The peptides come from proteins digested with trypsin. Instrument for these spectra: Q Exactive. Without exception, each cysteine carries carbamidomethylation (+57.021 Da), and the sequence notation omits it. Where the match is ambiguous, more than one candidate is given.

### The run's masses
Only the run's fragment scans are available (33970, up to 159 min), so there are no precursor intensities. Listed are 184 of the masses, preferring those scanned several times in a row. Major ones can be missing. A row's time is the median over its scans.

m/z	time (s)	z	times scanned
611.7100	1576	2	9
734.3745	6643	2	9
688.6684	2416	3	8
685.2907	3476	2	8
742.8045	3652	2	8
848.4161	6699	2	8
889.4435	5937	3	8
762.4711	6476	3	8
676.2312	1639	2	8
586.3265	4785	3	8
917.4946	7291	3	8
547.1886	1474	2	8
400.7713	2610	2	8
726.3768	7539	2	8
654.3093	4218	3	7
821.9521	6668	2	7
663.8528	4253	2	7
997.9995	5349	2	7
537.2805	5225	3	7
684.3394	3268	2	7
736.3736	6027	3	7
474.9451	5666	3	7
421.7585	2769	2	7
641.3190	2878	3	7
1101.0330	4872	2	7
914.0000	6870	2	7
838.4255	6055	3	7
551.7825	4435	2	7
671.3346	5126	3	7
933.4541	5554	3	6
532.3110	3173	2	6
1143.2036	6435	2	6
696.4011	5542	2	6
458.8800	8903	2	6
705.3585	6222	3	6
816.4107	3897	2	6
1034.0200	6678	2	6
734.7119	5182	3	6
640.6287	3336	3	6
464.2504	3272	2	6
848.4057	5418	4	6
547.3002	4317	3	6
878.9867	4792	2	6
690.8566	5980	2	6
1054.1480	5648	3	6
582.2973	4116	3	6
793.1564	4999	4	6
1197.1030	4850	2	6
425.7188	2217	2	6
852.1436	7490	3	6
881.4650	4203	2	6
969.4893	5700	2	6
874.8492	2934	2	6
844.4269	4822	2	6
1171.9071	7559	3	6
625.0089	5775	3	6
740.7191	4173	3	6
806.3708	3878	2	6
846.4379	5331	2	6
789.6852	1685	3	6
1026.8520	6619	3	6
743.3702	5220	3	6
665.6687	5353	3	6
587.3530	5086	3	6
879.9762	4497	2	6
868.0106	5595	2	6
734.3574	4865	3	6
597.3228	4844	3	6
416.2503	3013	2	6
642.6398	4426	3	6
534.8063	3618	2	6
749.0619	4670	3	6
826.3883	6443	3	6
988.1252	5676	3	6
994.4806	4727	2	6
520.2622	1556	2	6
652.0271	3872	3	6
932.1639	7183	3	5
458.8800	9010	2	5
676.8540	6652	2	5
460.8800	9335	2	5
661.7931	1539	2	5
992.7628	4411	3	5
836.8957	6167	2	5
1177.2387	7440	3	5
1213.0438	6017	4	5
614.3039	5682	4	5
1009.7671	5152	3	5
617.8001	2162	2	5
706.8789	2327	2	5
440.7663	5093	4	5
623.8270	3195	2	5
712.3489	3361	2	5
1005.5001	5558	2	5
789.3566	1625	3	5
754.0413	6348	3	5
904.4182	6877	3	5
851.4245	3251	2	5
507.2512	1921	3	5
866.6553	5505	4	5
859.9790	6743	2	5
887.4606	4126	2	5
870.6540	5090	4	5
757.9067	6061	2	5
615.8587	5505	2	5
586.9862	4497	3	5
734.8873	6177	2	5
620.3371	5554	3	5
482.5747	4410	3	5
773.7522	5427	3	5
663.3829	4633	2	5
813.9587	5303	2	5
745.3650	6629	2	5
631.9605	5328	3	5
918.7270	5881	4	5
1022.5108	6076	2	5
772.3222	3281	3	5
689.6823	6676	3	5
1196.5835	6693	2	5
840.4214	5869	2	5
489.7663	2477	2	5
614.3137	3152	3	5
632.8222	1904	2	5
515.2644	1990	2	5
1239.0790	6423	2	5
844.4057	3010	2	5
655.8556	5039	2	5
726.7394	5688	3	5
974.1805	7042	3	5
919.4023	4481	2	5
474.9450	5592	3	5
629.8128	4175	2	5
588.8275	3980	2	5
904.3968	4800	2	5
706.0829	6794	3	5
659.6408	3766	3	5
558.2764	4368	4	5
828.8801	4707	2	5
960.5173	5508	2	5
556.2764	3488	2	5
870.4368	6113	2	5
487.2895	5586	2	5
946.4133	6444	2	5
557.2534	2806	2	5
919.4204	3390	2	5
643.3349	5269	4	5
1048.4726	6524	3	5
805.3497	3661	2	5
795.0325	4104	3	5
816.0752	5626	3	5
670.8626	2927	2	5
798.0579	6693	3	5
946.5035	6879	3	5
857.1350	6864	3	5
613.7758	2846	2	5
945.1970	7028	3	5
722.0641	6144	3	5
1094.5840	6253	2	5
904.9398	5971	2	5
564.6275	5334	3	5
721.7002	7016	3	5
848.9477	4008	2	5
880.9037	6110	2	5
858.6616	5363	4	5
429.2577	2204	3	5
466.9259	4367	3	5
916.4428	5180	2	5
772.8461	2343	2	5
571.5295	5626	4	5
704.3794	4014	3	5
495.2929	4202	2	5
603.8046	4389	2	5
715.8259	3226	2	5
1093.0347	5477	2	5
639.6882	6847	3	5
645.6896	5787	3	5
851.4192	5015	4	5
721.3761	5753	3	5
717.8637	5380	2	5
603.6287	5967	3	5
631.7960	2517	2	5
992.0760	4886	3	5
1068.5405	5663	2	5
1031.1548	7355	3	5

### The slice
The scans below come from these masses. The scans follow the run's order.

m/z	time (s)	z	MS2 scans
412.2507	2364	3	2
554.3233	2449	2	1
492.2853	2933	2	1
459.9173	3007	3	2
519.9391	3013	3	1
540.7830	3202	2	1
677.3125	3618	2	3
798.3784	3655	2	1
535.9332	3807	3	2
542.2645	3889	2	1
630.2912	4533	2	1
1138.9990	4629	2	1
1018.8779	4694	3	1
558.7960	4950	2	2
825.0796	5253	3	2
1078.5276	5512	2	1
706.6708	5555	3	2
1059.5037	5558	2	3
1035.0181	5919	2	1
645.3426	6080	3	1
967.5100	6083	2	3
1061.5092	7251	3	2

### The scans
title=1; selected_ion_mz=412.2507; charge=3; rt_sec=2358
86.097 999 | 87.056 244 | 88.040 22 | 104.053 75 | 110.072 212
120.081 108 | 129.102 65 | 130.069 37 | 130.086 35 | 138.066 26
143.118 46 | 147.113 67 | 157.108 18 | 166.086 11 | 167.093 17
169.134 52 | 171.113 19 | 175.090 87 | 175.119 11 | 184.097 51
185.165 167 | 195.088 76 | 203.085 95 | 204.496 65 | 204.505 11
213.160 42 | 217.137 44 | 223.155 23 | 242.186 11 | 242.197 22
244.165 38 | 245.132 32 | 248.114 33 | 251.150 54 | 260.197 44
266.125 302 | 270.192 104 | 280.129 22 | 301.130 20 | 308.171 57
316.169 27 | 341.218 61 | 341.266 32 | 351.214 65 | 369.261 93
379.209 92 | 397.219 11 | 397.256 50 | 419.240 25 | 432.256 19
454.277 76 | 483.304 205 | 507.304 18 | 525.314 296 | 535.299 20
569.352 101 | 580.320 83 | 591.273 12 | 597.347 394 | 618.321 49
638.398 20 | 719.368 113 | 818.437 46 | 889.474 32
Assigned peaks:
86.097 immonium L/I
87.056 immonium N
110.072 immonium H
129.102 y1-H2O
130.086 y1-NH3
147.113 y1
167.093 int(GH-CO)
185.165 int(LV-CO)
195.088 int(GH)
213.160 int(LV)
223.155 int(HL-CO)
242.186 y2-H2O
242.197 a2
251.150 int(HL)
260.197 y2
266.125 int(AGH)
270.192 b2
308.171 int(GHL)
341.266 a3
369.261 b3
379.209 int(IAGH)
397.256 y3
454.277 y4
483.304 b4
525.314 y5
569.352 a5
580.320 b5-NH3
597.347 b5
638.398 y6
Best candidate: RLVNNIAGHLK
Conf.: high, 99%
Competing matches: none close

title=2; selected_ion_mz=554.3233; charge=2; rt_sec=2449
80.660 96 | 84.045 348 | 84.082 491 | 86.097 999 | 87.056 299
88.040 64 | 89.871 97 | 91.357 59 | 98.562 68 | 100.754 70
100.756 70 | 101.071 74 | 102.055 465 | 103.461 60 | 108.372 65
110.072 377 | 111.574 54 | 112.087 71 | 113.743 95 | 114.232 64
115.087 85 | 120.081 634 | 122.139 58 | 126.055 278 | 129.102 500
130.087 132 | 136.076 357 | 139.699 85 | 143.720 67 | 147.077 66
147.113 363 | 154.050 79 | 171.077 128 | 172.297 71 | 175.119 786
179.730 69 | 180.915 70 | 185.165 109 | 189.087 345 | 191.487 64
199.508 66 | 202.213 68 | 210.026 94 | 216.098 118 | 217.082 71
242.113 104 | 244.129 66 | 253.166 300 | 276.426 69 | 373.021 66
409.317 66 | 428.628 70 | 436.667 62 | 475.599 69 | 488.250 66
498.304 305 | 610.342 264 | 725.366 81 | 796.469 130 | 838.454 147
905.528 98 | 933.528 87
Assigned peaks:
86.097 immonium L/I
87.056 immonium N
88.040 immonium D
110.072 immonium H
112.087 immonium R-NH3
175.119 y1
253.166 b2-NH3
498.304 b4
610.342 y5
725.366 y6
796.469 b7
838.454 y7
905.528 a8
933.528 b8
Best candidate: LRLDLANHR
Conf.: medium, 80%
Competing matches: none close

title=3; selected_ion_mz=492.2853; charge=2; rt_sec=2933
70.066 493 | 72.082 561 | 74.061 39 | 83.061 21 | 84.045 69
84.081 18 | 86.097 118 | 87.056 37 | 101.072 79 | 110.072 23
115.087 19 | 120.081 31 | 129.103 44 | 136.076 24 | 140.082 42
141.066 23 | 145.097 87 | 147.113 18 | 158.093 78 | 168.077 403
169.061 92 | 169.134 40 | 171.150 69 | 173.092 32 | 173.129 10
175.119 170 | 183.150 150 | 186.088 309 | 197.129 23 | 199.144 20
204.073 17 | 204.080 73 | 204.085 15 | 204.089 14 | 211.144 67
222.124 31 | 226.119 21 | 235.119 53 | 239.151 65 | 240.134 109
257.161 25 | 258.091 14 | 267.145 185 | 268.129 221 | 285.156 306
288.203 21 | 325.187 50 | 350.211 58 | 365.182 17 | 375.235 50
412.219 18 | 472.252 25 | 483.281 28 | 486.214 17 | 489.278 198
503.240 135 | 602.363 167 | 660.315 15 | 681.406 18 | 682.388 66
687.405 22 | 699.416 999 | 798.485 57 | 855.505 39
Assigned peaks:
70.066 immonium P
72.082 immonium V
84.045 immonium Q-NH3
86.097 immonium L/I
87.056 immonium N
101.072 a1
158.093 a2
168.077 b2-H2O
169.061 b2-NH3
169.134 int(VP-CO)
175.119 y1
183.150 int(PL-CO)
186.088 b2
197.129 int(VP)
211.144 int(PL)
257.161 a3
267.145 b3-H2O
268.129 b3-NH3
285.156 b3
288.203 y2
325.187 int(PLN)
350.211 y6++
365.182 b4-NH3
375.235 y3
412.219 int(PLNS)
472.252 y4-NH3
483.281 parent-H2O++
489.278 y4
602.363 y5
681.406 y6-H2O
682.388 y6-NH3
699.416 y6
798.485 y7
855.505 y8
Best candidate: QGVPLNSLR
Conf.: high, 99%
Competing matches: none close

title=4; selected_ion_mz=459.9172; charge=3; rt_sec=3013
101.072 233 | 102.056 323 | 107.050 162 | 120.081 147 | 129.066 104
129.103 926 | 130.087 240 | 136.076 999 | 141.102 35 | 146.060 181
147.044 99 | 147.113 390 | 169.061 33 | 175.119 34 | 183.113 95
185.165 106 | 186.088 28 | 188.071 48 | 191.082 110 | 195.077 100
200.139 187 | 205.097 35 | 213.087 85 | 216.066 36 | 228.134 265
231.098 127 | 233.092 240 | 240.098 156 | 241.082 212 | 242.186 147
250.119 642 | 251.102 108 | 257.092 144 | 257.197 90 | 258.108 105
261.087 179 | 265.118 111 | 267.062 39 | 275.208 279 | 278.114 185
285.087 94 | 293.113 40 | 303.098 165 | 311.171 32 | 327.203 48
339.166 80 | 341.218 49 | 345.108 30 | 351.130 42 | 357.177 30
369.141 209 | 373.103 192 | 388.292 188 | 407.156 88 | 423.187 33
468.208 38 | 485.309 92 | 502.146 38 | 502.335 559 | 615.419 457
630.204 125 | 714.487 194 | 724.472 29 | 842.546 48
Assigned peaks:
101.072 immonium Q
102.056 immonium E
129.103 y1-H2O
130.087 y1-NH3
136.076 immonium Y
147.113 y1
200.139 int(QV-CO)
228.134 int(QV)
240.098 int(EQ-H2O)
242.186 int(LK)
250.119 a2
257.197 y2-H2O
258.108 int(EQ)
261.087 b2-NH3
265.118 int(YE-CO)
275.208 y2
278.114 b2
293.113 int(YE)
327.203 int(VIN)
339.166 int(EQV-H2O)
341.218 int(QVI)
357.177 int(EQV)
388.292 y3
407.156 b3
485.309 y4-NH3
502.335 y4
615.419 y5
714.487 y6
842.546 y7
Best candidate: NYEEQVINLKK
Conf.: high, 99%
Competing matches: none close

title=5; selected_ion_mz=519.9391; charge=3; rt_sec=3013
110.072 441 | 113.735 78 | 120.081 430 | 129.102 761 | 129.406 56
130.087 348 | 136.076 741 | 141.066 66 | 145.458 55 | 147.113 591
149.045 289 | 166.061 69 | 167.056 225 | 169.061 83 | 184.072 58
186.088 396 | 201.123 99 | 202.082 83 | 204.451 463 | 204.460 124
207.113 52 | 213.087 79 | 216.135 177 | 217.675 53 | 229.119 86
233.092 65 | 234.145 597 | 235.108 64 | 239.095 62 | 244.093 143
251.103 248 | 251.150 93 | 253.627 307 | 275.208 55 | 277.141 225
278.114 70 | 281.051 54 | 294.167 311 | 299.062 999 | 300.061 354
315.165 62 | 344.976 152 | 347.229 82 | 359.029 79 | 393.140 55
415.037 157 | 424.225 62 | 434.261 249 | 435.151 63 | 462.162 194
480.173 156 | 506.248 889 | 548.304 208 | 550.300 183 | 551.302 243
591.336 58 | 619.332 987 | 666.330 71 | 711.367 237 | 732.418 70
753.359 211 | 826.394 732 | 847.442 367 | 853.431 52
Assigned peaks:
110.072 immonium H
129.102 y1-H2O
130.087 y1-NH3
136.076 immonium Y
147.113 y1
184.072 int(NS-H2O)
201.123 int(SL)
202.082 int(NS)
213.087 int(PD)
216.135 y2-H2O
229.119 int(DL)
234.145 y2
253.627 b4++
277.141 b2-NH3
278.114 int(YN)
294.167 b2
315.165 int(NSL)
347.229 y3
393.140 int(DYN)
424.225 b7++
434.261 y4
480.173 int(DYNS)
506.248 b4
548.304 y5
591.336 a5
619.332 b5
711.367 y6
732.418 b6
826.394 y7
847.442 b7
Best candidate: HRPDLIDYNSLSK
Conf.: high, 99%
Competing matches: none close

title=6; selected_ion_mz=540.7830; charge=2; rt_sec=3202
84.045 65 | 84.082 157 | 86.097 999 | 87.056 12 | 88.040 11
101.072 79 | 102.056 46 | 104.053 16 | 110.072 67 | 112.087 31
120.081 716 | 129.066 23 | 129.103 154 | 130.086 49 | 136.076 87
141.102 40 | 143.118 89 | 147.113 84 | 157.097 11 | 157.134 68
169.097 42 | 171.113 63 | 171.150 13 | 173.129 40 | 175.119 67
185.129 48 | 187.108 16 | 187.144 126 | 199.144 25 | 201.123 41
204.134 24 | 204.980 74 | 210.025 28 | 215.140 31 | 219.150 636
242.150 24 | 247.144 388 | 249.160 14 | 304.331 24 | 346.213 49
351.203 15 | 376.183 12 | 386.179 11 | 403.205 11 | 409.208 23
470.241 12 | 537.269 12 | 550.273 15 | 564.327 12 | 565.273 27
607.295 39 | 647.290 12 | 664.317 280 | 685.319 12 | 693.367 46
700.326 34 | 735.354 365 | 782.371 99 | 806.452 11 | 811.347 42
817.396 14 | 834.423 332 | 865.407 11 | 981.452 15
Assigned peaks:
87.056 immonium N
101.072 int(AG-CO)
112.087 immonium R-NH3
120.081 immonium F
129.066 int(AG)
143.118 int(VA-CO)
171.113 int(VA)
171.150 int(VV-CO)
175.119 y1
199.144 int(VV)
219.150 a2
247.144 b2
346.213 b3
386.179 y3-NH3
403.205 y3
550.273 y4
607.295 y5
647.290 y6-NH3
664.317 y6
735.354 y7
817.396 y8-NH3
834.423 y8
Best candidate: FVVAGGFNNR
Conf.: high, 99%
Competing matches: none close

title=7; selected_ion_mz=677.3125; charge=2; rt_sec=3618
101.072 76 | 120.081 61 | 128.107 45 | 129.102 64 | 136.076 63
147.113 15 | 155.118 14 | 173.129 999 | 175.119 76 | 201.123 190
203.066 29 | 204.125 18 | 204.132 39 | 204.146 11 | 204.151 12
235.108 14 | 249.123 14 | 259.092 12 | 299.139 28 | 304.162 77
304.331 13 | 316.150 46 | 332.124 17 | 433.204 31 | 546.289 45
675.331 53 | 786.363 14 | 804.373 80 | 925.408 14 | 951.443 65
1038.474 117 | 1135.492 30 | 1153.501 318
Assigned peaks:
120.081 immonium F
173.129 a2
175.119 y1
201.123 b2
203.066 int(DS)
235.108 int(SF)
259.092 int(EE)
304.162 y2
316.150 b3
433.204 y3
546.289 y4
675.331 y5
786.363 y6-H2O
804.373 y6
951.443 y7
1038.474 y8
1135.492 y9-H2O
1153.501 y9
Best candidate: TVDSFEELEER
Conf.: high, 99%
Competing matches: none close

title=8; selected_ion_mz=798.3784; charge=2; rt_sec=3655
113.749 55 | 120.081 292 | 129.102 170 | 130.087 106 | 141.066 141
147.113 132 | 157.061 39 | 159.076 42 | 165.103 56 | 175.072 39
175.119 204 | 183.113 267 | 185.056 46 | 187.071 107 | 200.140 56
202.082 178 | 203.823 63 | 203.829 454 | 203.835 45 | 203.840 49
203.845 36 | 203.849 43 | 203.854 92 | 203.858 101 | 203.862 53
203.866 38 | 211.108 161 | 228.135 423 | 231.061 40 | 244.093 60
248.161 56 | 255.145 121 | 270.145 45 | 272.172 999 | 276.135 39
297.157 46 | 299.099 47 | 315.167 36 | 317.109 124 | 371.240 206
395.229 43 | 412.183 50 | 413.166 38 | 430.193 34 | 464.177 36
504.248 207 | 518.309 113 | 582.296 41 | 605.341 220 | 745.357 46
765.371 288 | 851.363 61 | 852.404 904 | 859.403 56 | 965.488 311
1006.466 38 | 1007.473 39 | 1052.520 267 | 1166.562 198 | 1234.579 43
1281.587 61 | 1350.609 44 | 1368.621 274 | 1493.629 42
Assigned peaks:
120.081 immonium F
175.119 y1
200.140 a2
202.082 int(NS)
211.108 b2-NH3
228.135 b2
255.145 y2-NH3
272.172 y2
297.157 b3-H2O
299.099 int(NSD-H2O)
315.167 b3
317.109 int(NSD)
371.240 y3
412.183 b4-H2O
413.166 b4-NH3
430.193 b4
518.309 y4
605.341 y5
765.371 y6
852.404 y7
965.488 y8
1052.520 y9
1166.562 y10
1281.587 y11
1350.609 y12-H2O
1368.621 y12
Best candidate: LNSDNSLSCSFVPR
Conf.: high, 99%
Competing matches: none close

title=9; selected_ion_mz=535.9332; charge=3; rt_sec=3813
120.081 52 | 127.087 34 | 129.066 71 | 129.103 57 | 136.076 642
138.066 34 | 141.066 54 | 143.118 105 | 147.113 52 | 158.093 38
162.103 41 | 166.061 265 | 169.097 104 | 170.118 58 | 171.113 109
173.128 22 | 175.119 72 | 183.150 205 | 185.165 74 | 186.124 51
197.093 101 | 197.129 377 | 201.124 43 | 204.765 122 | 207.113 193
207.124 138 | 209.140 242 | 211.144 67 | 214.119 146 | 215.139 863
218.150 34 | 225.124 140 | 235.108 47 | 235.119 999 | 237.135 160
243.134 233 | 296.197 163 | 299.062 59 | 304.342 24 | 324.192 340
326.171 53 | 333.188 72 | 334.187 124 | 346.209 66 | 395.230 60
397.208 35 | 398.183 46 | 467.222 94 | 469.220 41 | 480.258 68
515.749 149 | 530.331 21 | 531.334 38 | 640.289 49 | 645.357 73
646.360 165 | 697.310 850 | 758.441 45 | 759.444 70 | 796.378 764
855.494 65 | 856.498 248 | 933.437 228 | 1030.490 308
Assigned peaks: no assignments
Best candidate: none found

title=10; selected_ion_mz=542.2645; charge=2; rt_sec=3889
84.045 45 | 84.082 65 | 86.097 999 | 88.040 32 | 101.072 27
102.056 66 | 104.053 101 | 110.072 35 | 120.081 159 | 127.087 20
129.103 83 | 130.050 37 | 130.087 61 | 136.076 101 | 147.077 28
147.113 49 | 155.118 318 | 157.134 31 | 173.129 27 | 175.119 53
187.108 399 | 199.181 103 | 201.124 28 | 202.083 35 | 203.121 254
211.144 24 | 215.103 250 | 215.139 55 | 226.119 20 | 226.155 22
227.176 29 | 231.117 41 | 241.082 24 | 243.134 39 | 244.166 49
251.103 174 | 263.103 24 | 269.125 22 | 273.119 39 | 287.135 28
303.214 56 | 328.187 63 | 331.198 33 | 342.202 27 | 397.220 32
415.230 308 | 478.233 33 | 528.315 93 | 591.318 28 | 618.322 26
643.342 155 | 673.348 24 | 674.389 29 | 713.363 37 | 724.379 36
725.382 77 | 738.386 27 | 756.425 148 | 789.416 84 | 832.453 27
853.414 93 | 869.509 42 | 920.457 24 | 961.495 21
Assigned peaks:
84.082 immonium K-NH3
86.097 immonium L/I
88.040 immonium D
104.053 immonium M
120.081 immonium F
129.103 y1-H2O
130.087 y1-NH3
147.113 y1
203.121 a2
226.155 y2-H2O
231.117 b2
244.166 y2
331.198 y3
478.233 y4
591.318 y5
674.389 y6-CH4SO
738.386 y6
789.416 y7-CH4SO
853.414 y7
920.457 y8-CH4SO
Best candidate: VMDFLM(ox)SPK
Conf.: high, 99%
Competing matches: none close

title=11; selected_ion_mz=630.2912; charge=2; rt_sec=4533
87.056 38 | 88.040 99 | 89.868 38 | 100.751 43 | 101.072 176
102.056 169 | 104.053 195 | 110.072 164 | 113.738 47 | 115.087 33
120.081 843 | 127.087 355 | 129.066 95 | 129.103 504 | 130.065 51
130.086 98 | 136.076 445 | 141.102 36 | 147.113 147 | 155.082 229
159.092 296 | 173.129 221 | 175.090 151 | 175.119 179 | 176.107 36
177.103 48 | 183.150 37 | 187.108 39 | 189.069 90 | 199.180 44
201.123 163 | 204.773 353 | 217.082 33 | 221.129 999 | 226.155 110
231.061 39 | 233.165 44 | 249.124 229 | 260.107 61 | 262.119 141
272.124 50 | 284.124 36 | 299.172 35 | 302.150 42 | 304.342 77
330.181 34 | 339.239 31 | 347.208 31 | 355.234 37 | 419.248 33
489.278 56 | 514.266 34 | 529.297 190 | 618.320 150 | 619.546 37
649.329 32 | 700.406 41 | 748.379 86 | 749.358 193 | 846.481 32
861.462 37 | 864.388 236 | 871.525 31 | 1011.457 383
Assigned peaks:
87.056 immonium N
88.040 immonium D
102.056 immonium E
104.053 immonium M
120.081 immonium F
175.119 y1
221.129 a2
249.124 b2
489.278 y4
618.320 y5
749.358 y6
864.388 y7
1011.457 y8
Best candidate: TFFDMESLNR
Conf.: high, 99%
Competing matches: none close

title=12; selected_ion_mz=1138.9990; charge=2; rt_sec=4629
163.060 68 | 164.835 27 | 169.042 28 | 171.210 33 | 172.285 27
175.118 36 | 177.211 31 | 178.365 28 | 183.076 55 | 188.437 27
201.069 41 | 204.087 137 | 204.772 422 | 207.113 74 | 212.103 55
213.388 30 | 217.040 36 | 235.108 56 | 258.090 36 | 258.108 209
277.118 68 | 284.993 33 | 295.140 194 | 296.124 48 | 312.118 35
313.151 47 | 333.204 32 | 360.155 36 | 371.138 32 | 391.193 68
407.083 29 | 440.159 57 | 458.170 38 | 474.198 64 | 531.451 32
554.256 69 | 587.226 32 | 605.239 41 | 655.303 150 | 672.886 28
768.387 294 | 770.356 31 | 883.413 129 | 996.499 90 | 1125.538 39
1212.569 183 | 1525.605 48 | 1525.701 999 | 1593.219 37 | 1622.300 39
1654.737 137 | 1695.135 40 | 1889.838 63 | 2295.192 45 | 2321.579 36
Assigned peaks:
175.118 y1
183.076 b2-H2O
207.113 int(SF-CO)
235.108 int(SF)
258.108 b3
277.118 int(FE)
371.138 b4-H2O
391.193 y3
458.170 b5-H2O
554.256 y4
605.239 b6-H2O
655.303 y5
768.387 y6
883.413 y7
996.499 y8
1125.538 y9
1212.569 y10
1525.701 y13
1654.737 y14
Best candidate: EAGMSFEPSESELDLTYSER
Conf.: high, 99%
Competing matches: none close

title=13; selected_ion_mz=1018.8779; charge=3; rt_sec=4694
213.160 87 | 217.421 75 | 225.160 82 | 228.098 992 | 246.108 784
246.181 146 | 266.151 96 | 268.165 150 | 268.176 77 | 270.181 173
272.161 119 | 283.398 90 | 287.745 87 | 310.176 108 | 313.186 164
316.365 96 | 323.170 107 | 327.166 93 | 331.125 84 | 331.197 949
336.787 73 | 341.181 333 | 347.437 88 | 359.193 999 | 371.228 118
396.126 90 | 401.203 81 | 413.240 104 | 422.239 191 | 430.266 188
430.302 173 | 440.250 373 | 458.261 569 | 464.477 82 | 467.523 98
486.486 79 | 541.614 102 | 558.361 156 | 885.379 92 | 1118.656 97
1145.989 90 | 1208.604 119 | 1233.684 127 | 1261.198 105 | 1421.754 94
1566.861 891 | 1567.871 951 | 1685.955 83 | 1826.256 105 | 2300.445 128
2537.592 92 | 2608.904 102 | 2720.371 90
Assigned peaks:
213.160 int(LV)
228.098 b3-H2O
246.108 b3
246.181 y2
268.165 int(AVP)
270.181 int(GLV)
272.161 int(TGL)
313.186 int(QAI)
331.125 int(DSGA)
331.197 a4
341.181 b4-H2O
359.193 b4
371.228 int(TGLV)
430.266 a5
430.302 y4
440.250 b5-H2O
458.261 b5
558.361 y5
1118.656 y10
1233.684 y11
1566.861 y14
1567.871 y14 M+1
Best candidate: STGLVIDSGATQTSAVPVHDGYVLQQAIVK
Conf.: fairly high, 90%
Competing matches: none close

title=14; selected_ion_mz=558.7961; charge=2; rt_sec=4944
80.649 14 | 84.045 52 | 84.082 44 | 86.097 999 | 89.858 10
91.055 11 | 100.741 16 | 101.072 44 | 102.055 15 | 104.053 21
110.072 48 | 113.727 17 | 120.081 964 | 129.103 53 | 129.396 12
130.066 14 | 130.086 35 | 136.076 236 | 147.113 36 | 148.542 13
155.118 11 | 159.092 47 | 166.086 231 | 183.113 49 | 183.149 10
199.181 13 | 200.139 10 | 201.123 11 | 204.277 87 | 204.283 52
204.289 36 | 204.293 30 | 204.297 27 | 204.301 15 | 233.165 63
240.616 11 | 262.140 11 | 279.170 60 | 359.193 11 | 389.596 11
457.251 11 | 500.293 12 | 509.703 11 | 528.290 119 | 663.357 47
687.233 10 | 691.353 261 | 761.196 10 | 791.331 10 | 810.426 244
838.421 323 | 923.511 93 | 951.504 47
Assigned peaks:
84.045 immonium Q-NH3
86.097 immonium L/I
101.072 immonium Q
120.081 immonium F
136.076 immonium Y
166.086 y1
279.170 y2
457.251 b4
500.293 a5
528.290 b5
663.357 a6
691.353 b6
810.426 a7
838.421 b7
923.511 a8
951.504 b8
Best candidate: RAQTAYFIF
Conf.: high, 98%
Competing matches: none close

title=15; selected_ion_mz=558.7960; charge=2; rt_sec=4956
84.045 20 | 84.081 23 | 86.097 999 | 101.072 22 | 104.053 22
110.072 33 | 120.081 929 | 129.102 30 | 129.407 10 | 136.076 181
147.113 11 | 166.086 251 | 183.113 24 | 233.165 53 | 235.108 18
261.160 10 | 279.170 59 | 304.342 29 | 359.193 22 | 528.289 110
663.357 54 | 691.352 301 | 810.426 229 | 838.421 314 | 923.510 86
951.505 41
Same precursor as scan 14 and at about the same time. The peaks in common include scan 14's b5, b6, b7, b8, y1 and y2.
Assigned peaks:
84.045 immonium Q-NH3
86.097 immonium L/I
101.072 immonium Q
120.081 immonium F
136.076 immonium Y
166.086 y1
235.108 int(AY)
261.160 y2-H2O
279.170 y2
528.289 b5
663.357 a6
691.352 b6
810.426 a7
838.421 b7
923.510 a8
951.505 b8
Best candidate: RAQTAYFIF
Conf.: high, 98%
Competing matches: none close

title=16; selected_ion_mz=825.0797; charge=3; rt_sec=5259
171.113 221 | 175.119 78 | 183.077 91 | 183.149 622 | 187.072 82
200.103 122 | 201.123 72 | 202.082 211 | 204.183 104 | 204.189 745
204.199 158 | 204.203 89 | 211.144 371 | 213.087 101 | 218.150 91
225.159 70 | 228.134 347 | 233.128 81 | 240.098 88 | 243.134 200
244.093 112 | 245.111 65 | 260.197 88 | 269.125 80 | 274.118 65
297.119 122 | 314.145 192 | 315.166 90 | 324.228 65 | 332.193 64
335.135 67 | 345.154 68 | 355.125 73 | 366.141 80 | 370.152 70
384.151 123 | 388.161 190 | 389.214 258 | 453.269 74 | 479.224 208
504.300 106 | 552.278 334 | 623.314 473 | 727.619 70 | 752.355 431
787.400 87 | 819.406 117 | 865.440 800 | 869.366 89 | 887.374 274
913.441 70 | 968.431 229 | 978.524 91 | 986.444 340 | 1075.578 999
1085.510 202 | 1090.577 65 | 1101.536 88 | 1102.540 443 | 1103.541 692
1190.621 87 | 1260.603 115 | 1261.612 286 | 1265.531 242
Assigned peaks:
183.149 int(PI-CO)
187.072 b2
200.103 int(QA)
201.123 y2-NH3
211.144 int(PI)
218.150 y2
228.134 int(QV)
240.098 b3-H2O
243.134 int(LE)
244.093 int(DQ)
297.119 b4-H2O
314.145 int(QAN)
315.166 y3-NH3
324.228 int(PIL)
332.193 y3
335.135 int(YGN)
384.151 b5-H2O
389.214 y4
453.269 int(PILE)
552.278 y5
623.314 y6
752.355 y7
819.406 parent-NH3+++
865.440 y8
869.366 b9-H2O
887.374 b9
968.431 b10-H2O
978.524 y9
986.444 b10
1075.578 y10
1085.510 b11
Best candidate: EGAGSLEDQVVQANPILEAYGNAK
Conf.: high, 99%
Competing matches: none close

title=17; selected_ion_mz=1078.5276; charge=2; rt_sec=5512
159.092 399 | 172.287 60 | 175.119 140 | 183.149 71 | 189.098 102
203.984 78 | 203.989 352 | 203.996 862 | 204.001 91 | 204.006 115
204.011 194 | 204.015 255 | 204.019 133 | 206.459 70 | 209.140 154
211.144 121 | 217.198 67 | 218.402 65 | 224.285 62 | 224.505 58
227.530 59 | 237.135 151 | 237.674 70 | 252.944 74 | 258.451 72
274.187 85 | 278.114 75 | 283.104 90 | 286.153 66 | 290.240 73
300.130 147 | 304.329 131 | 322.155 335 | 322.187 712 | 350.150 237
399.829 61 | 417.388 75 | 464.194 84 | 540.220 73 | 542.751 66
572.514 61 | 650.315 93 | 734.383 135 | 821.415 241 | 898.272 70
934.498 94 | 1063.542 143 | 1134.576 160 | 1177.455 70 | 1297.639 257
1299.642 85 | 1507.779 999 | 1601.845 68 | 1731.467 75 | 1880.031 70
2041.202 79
Assigned peaks:
159.092 immonium W
175.119 y1
183.149 int(PI-CO)
211.144 int(PI)
278.114 int(YN)
300.130 int(NGQ)
322.155 a2
322.187 y2
350.150 b2
464.194 b3
734.383 y6
821.415 y7
934.498 y8
1063.542 y9
1134.576 y10
1297.639 y11
1507.779 y13
Best candidate: WYNGQPIYAELSPVTDFR
Conf.: high, 99%
Competing matches: none close

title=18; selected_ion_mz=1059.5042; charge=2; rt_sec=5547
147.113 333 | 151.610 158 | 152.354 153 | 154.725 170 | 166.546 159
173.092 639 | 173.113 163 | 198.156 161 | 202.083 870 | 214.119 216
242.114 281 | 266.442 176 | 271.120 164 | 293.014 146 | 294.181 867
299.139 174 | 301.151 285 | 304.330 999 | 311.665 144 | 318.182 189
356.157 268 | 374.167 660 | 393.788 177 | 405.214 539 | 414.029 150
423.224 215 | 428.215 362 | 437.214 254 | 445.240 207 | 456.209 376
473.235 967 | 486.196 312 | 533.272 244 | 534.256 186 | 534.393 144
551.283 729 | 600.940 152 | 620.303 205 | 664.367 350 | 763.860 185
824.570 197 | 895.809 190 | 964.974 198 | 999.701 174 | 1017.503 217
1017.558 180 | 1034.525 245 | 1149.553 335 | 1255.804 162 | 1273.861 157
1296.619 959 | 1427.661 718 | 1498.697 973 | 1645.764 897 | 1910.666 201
Assigned peaks:
147.113 y1
173.092 b2
202.083 int(SN)
214.119 int(NV)
242.114 b3-H2O
294.181 y2
301.151 int(SNV)
318.182 int(VFA)
356.157 b4-H2O
374.167 b4
405.214 y3-H2O
423.224 y3
445.240 a5
456.209 b5-NH3
473.235 b5
486.196 int(DQNQ)
533.272 y4-H2O
534.256 y4-NH3
551.283 y4
620.303 b6
664.367 y5
1017.503 y8-NH3
1034.525 y8
1149.553 y9
1296.619 y10
1427.661 y11
1498.697 y12
1645.764 y13
Best candidate: ATSNVFAMFDQNQIQEFK
Conf.: high, 99%
Competing matches: none close

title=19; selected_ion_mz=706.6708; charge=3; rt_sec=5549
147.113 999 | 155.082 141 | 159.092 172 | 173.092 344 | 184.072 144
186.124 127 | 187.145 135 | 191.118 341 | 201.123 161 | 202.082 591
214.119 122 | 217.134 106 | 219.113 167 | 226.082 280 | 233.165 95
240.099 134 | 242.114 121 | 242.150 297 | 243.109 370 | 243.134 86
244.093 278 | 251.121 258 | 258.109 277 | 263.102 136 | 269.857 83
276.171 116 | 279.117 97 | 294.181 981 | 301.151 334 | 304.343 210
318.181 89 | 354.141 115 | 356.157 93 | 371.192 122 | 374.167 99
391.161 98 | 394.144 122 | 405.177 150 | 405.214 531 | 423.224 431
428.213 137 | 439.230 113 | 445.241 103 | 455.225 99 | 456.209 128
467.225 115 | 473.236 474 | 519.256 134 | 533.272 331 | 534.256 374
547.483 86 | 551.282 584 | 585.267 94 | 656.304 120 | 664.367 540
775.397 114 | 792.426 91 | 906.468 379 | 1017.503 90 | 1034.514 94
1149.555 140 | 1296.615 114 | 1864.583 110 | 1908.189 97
The same neutral mass as scan 18, in a different charge state and at about the same time. Recurring here: that scan's b5, y1, y2, y3, y4, y5, y9 and y10.
Assigned peaks:
147.113 y1
155.082 b2-H2O
173.092 b2
184.072 int(SN-H2O)
186.124 int(NV-CO)
191.118 int(FA-CO)
202.082 int(SN)
214.119 int(NV)
219.113 int(FA)
240.099 int(QE-H2O)
242.114 b3-H2O
242.150 int(QI)
243.109 int(QN)
244.093 int(DQ)
251.121 int(MF-CO)
258.109 int(QE)
263.102 int(FD)
276.171 y2-H2O
279.117 int(MF)
294.181 y2
301.151 int(SNV)
318.181 int(VFA)
356.157 b4-H2O
371.192 int(IQE)
374.167 b4
391.161 int(FDQ)
394.144 int(MFD)
405.177 int(QEF)
405.214 y3-H2O
423.224 y3
445.241 a5
455.225 b5-H2O
456.209 b5-NH3
473.236 b5
533.272 y4-H2O
534.256 y4-NH3
551.282 y4
664.367 y5
775.397 y6-NH3
792.426 y6
906.468 y7
1017.503 y8-NH3
1149.555 y9
1296.615 y10
Best candidate: ATSNVFAMFDQNQIQEFK
Conf.: high, 99%
Competing matches: none close

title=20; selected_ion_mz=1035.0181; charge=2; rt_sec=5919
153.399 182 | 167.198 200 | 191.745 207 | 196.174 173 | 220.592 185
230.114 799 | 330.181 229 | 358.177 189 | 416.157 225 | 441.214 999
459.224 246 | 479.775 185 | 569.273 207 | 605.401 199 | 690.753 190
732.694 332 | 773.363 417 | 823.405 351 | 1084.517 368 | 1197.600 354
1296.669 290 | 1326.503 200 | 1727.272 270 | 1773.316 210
Assigned peaks:
230.114 int(TQ)
330.181 a3
358.177 b3
441.214 b4-H2O
459.224 b4
569.273 b5-H2O
773.363 b6
823.405 y7
1084.517 y9
1197.600 y10
1296.669 y11
Best candidate: (pyro)-QFVTQWVIFNPDHNVNK
Conf.: fairly high, 90%
Competing matches: none close

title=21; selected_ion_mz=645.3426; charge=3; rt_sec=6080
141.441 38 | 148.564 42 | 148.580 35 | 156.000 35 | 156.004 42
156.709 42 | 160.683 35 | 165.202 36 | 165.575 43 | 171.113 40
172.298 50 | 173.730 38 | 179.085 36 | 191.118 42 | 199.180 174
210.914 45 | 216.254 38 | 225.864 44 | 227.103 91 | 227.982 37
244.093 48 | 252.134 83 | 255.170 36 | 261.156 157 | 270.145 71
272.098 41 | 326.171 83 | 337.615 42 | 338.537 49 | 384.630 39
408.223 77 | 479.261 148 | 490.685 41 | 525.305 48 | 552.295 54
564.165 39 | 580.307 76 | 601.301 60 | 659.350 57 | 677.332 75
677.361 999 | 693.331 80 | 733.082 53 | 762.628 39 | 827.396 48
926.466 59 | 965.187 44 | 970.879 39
Assigned peaks:
199.180 a2
227.103 int(PE)
244.093 int(QD)
252.134 int(PTA-H2O)
261.156 y3
270.145 int(PTA)
326.171 int(PEV)
408.223 y4
479.261 y5
580.307 y6
601.301 b5
659.350 y7-H2O
677.361 y7
827.396 b7
926.466 b8
Best candidate: LLQDMPEVFAIPTAFGGK
Conf.: fairly high, 90%
Competing matches: none close

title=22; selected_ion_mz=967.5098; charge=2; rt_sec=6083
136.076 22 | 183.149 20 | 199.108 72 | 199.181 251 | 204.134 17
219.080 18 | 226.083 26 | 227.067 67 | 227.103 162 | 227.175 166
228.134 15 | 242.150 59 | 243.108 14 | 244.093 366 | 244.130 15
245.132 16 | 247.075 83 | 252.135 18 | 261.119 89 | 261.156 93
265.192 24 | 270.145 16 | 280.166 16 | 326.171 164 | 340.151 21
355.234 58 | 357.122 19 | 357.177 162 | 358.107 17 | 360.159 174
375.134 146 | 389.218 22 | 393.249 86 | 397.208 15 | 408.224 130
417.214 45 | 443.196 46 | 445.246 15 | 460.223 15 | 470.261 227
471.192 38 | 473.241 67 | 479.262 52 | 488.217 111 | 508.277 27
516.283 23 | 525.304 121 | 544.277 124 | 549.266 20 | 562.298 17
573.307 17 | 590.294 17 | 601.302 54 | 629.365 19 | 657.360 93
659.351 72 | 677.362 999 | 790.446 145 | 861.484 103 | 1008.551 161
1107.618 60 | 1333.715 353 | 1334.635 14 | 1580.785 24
Same neutral mass as scan 21, at another charge and at about the same time. Recurring here: scan 21's b5, y3, y4, y5 and y7.
Assigned peaks:
199.108 int(PT)
199.181 a2
204.134 y2
219.080 int(DM-CO)
227.103 int(PE)
227.175 b2
242.150 int(LQ)
244.093 int(QD)
244.130 y3-NH3
247.075 int(DM)
252.135 int(PTA-H2O)
261.156 y3
270.145 int(PTA)
326.171 int(PEV)
355.234 b3
357.177 int(LQD)
375.134 int(QDM)
408.224 y4
417.214 int(PTAF)
470.261 b4
473.241 int(PEVF)
479.262 y5
488.217 int(LQDM)
544.277 int(PEVFA)
562.298 y6-H2O
573.307 a5
601.302 b5
657.360 int(PEVFAI)
659.351 y7-H2O
677.362 y7
790.446 y8
861.484 y9
1008.551 y10
1107.618 y11
1333.715 y13
Best candidate: LLQDMPEVFAIPTAFGGK
Conf.: high, 99%
Competing matches: none close

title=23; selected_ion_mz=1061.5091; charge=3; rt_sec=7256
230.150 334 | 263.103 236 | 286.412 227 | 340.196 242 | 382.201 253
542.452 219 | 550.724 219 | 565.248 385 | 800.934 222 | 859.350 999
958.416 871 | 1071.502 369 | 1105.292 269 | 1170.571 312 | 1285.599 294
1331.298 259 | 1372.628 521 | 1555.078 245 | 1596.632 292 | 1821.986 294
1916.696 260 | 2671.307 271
Assigned peaks:
230.150 b2
263.103 int(FD)
340.196 b3-H2O
565.248 y5
859.350 y7
958.416 y8
1071.502 y9
1170.571 y10
1285.599 y11
1372.628 y12
Best candidate: TKQEIFDEFSNVTTGLSDVIVYMSSEDK
Conf.: fairly high, 90%
Competing matches: none close

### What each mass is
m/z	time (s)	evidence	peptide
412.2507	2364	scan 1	RLVNNIAGHLK
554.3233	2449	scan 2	LRLDLANHR (uncertain)
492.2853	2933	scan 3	QGVPLNSLR
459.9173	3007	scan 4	NYEEQVINLKK
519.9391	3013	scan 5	HRPDLIDYNSLSK
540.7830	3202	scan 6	FVVAGGFNNR
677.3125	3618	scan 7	TVDSFEELEER
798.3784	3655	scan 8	LNSDNSLSCSFVPR
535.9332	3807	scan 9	not assigned
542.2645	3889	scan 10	VMDFLM(ox)SPK
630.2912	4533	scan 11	TFFDMESLNR
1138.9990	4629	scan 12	EAGMSFEPSESELDLTYSER
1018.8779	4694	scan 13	STGLVIDSGATQTSAVPVHDGYVLQQAIVK
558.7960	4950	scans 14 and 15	RAQTAYFIF
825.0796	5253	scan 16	EGAGSLEDQVVQANPILEAYGNAK
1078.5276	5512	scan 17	WYNGQPIYAELSPVTDFR
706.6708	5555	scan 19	ATSNVFAMFDQNQIQEFK
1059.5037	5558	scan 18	ATSNVFAMFDQNQIQEFK
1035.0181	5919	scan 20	(pyro)-QFVTQWVIFNPDHNVNK
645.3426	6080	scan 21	LLQDMPEVFAIPTAFGGK
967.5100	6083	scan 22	LLQDMPEVFAIPTAFGGK
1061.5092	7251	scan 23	TKQEIFDEFSNVTTGLSDVIVYMSSEDK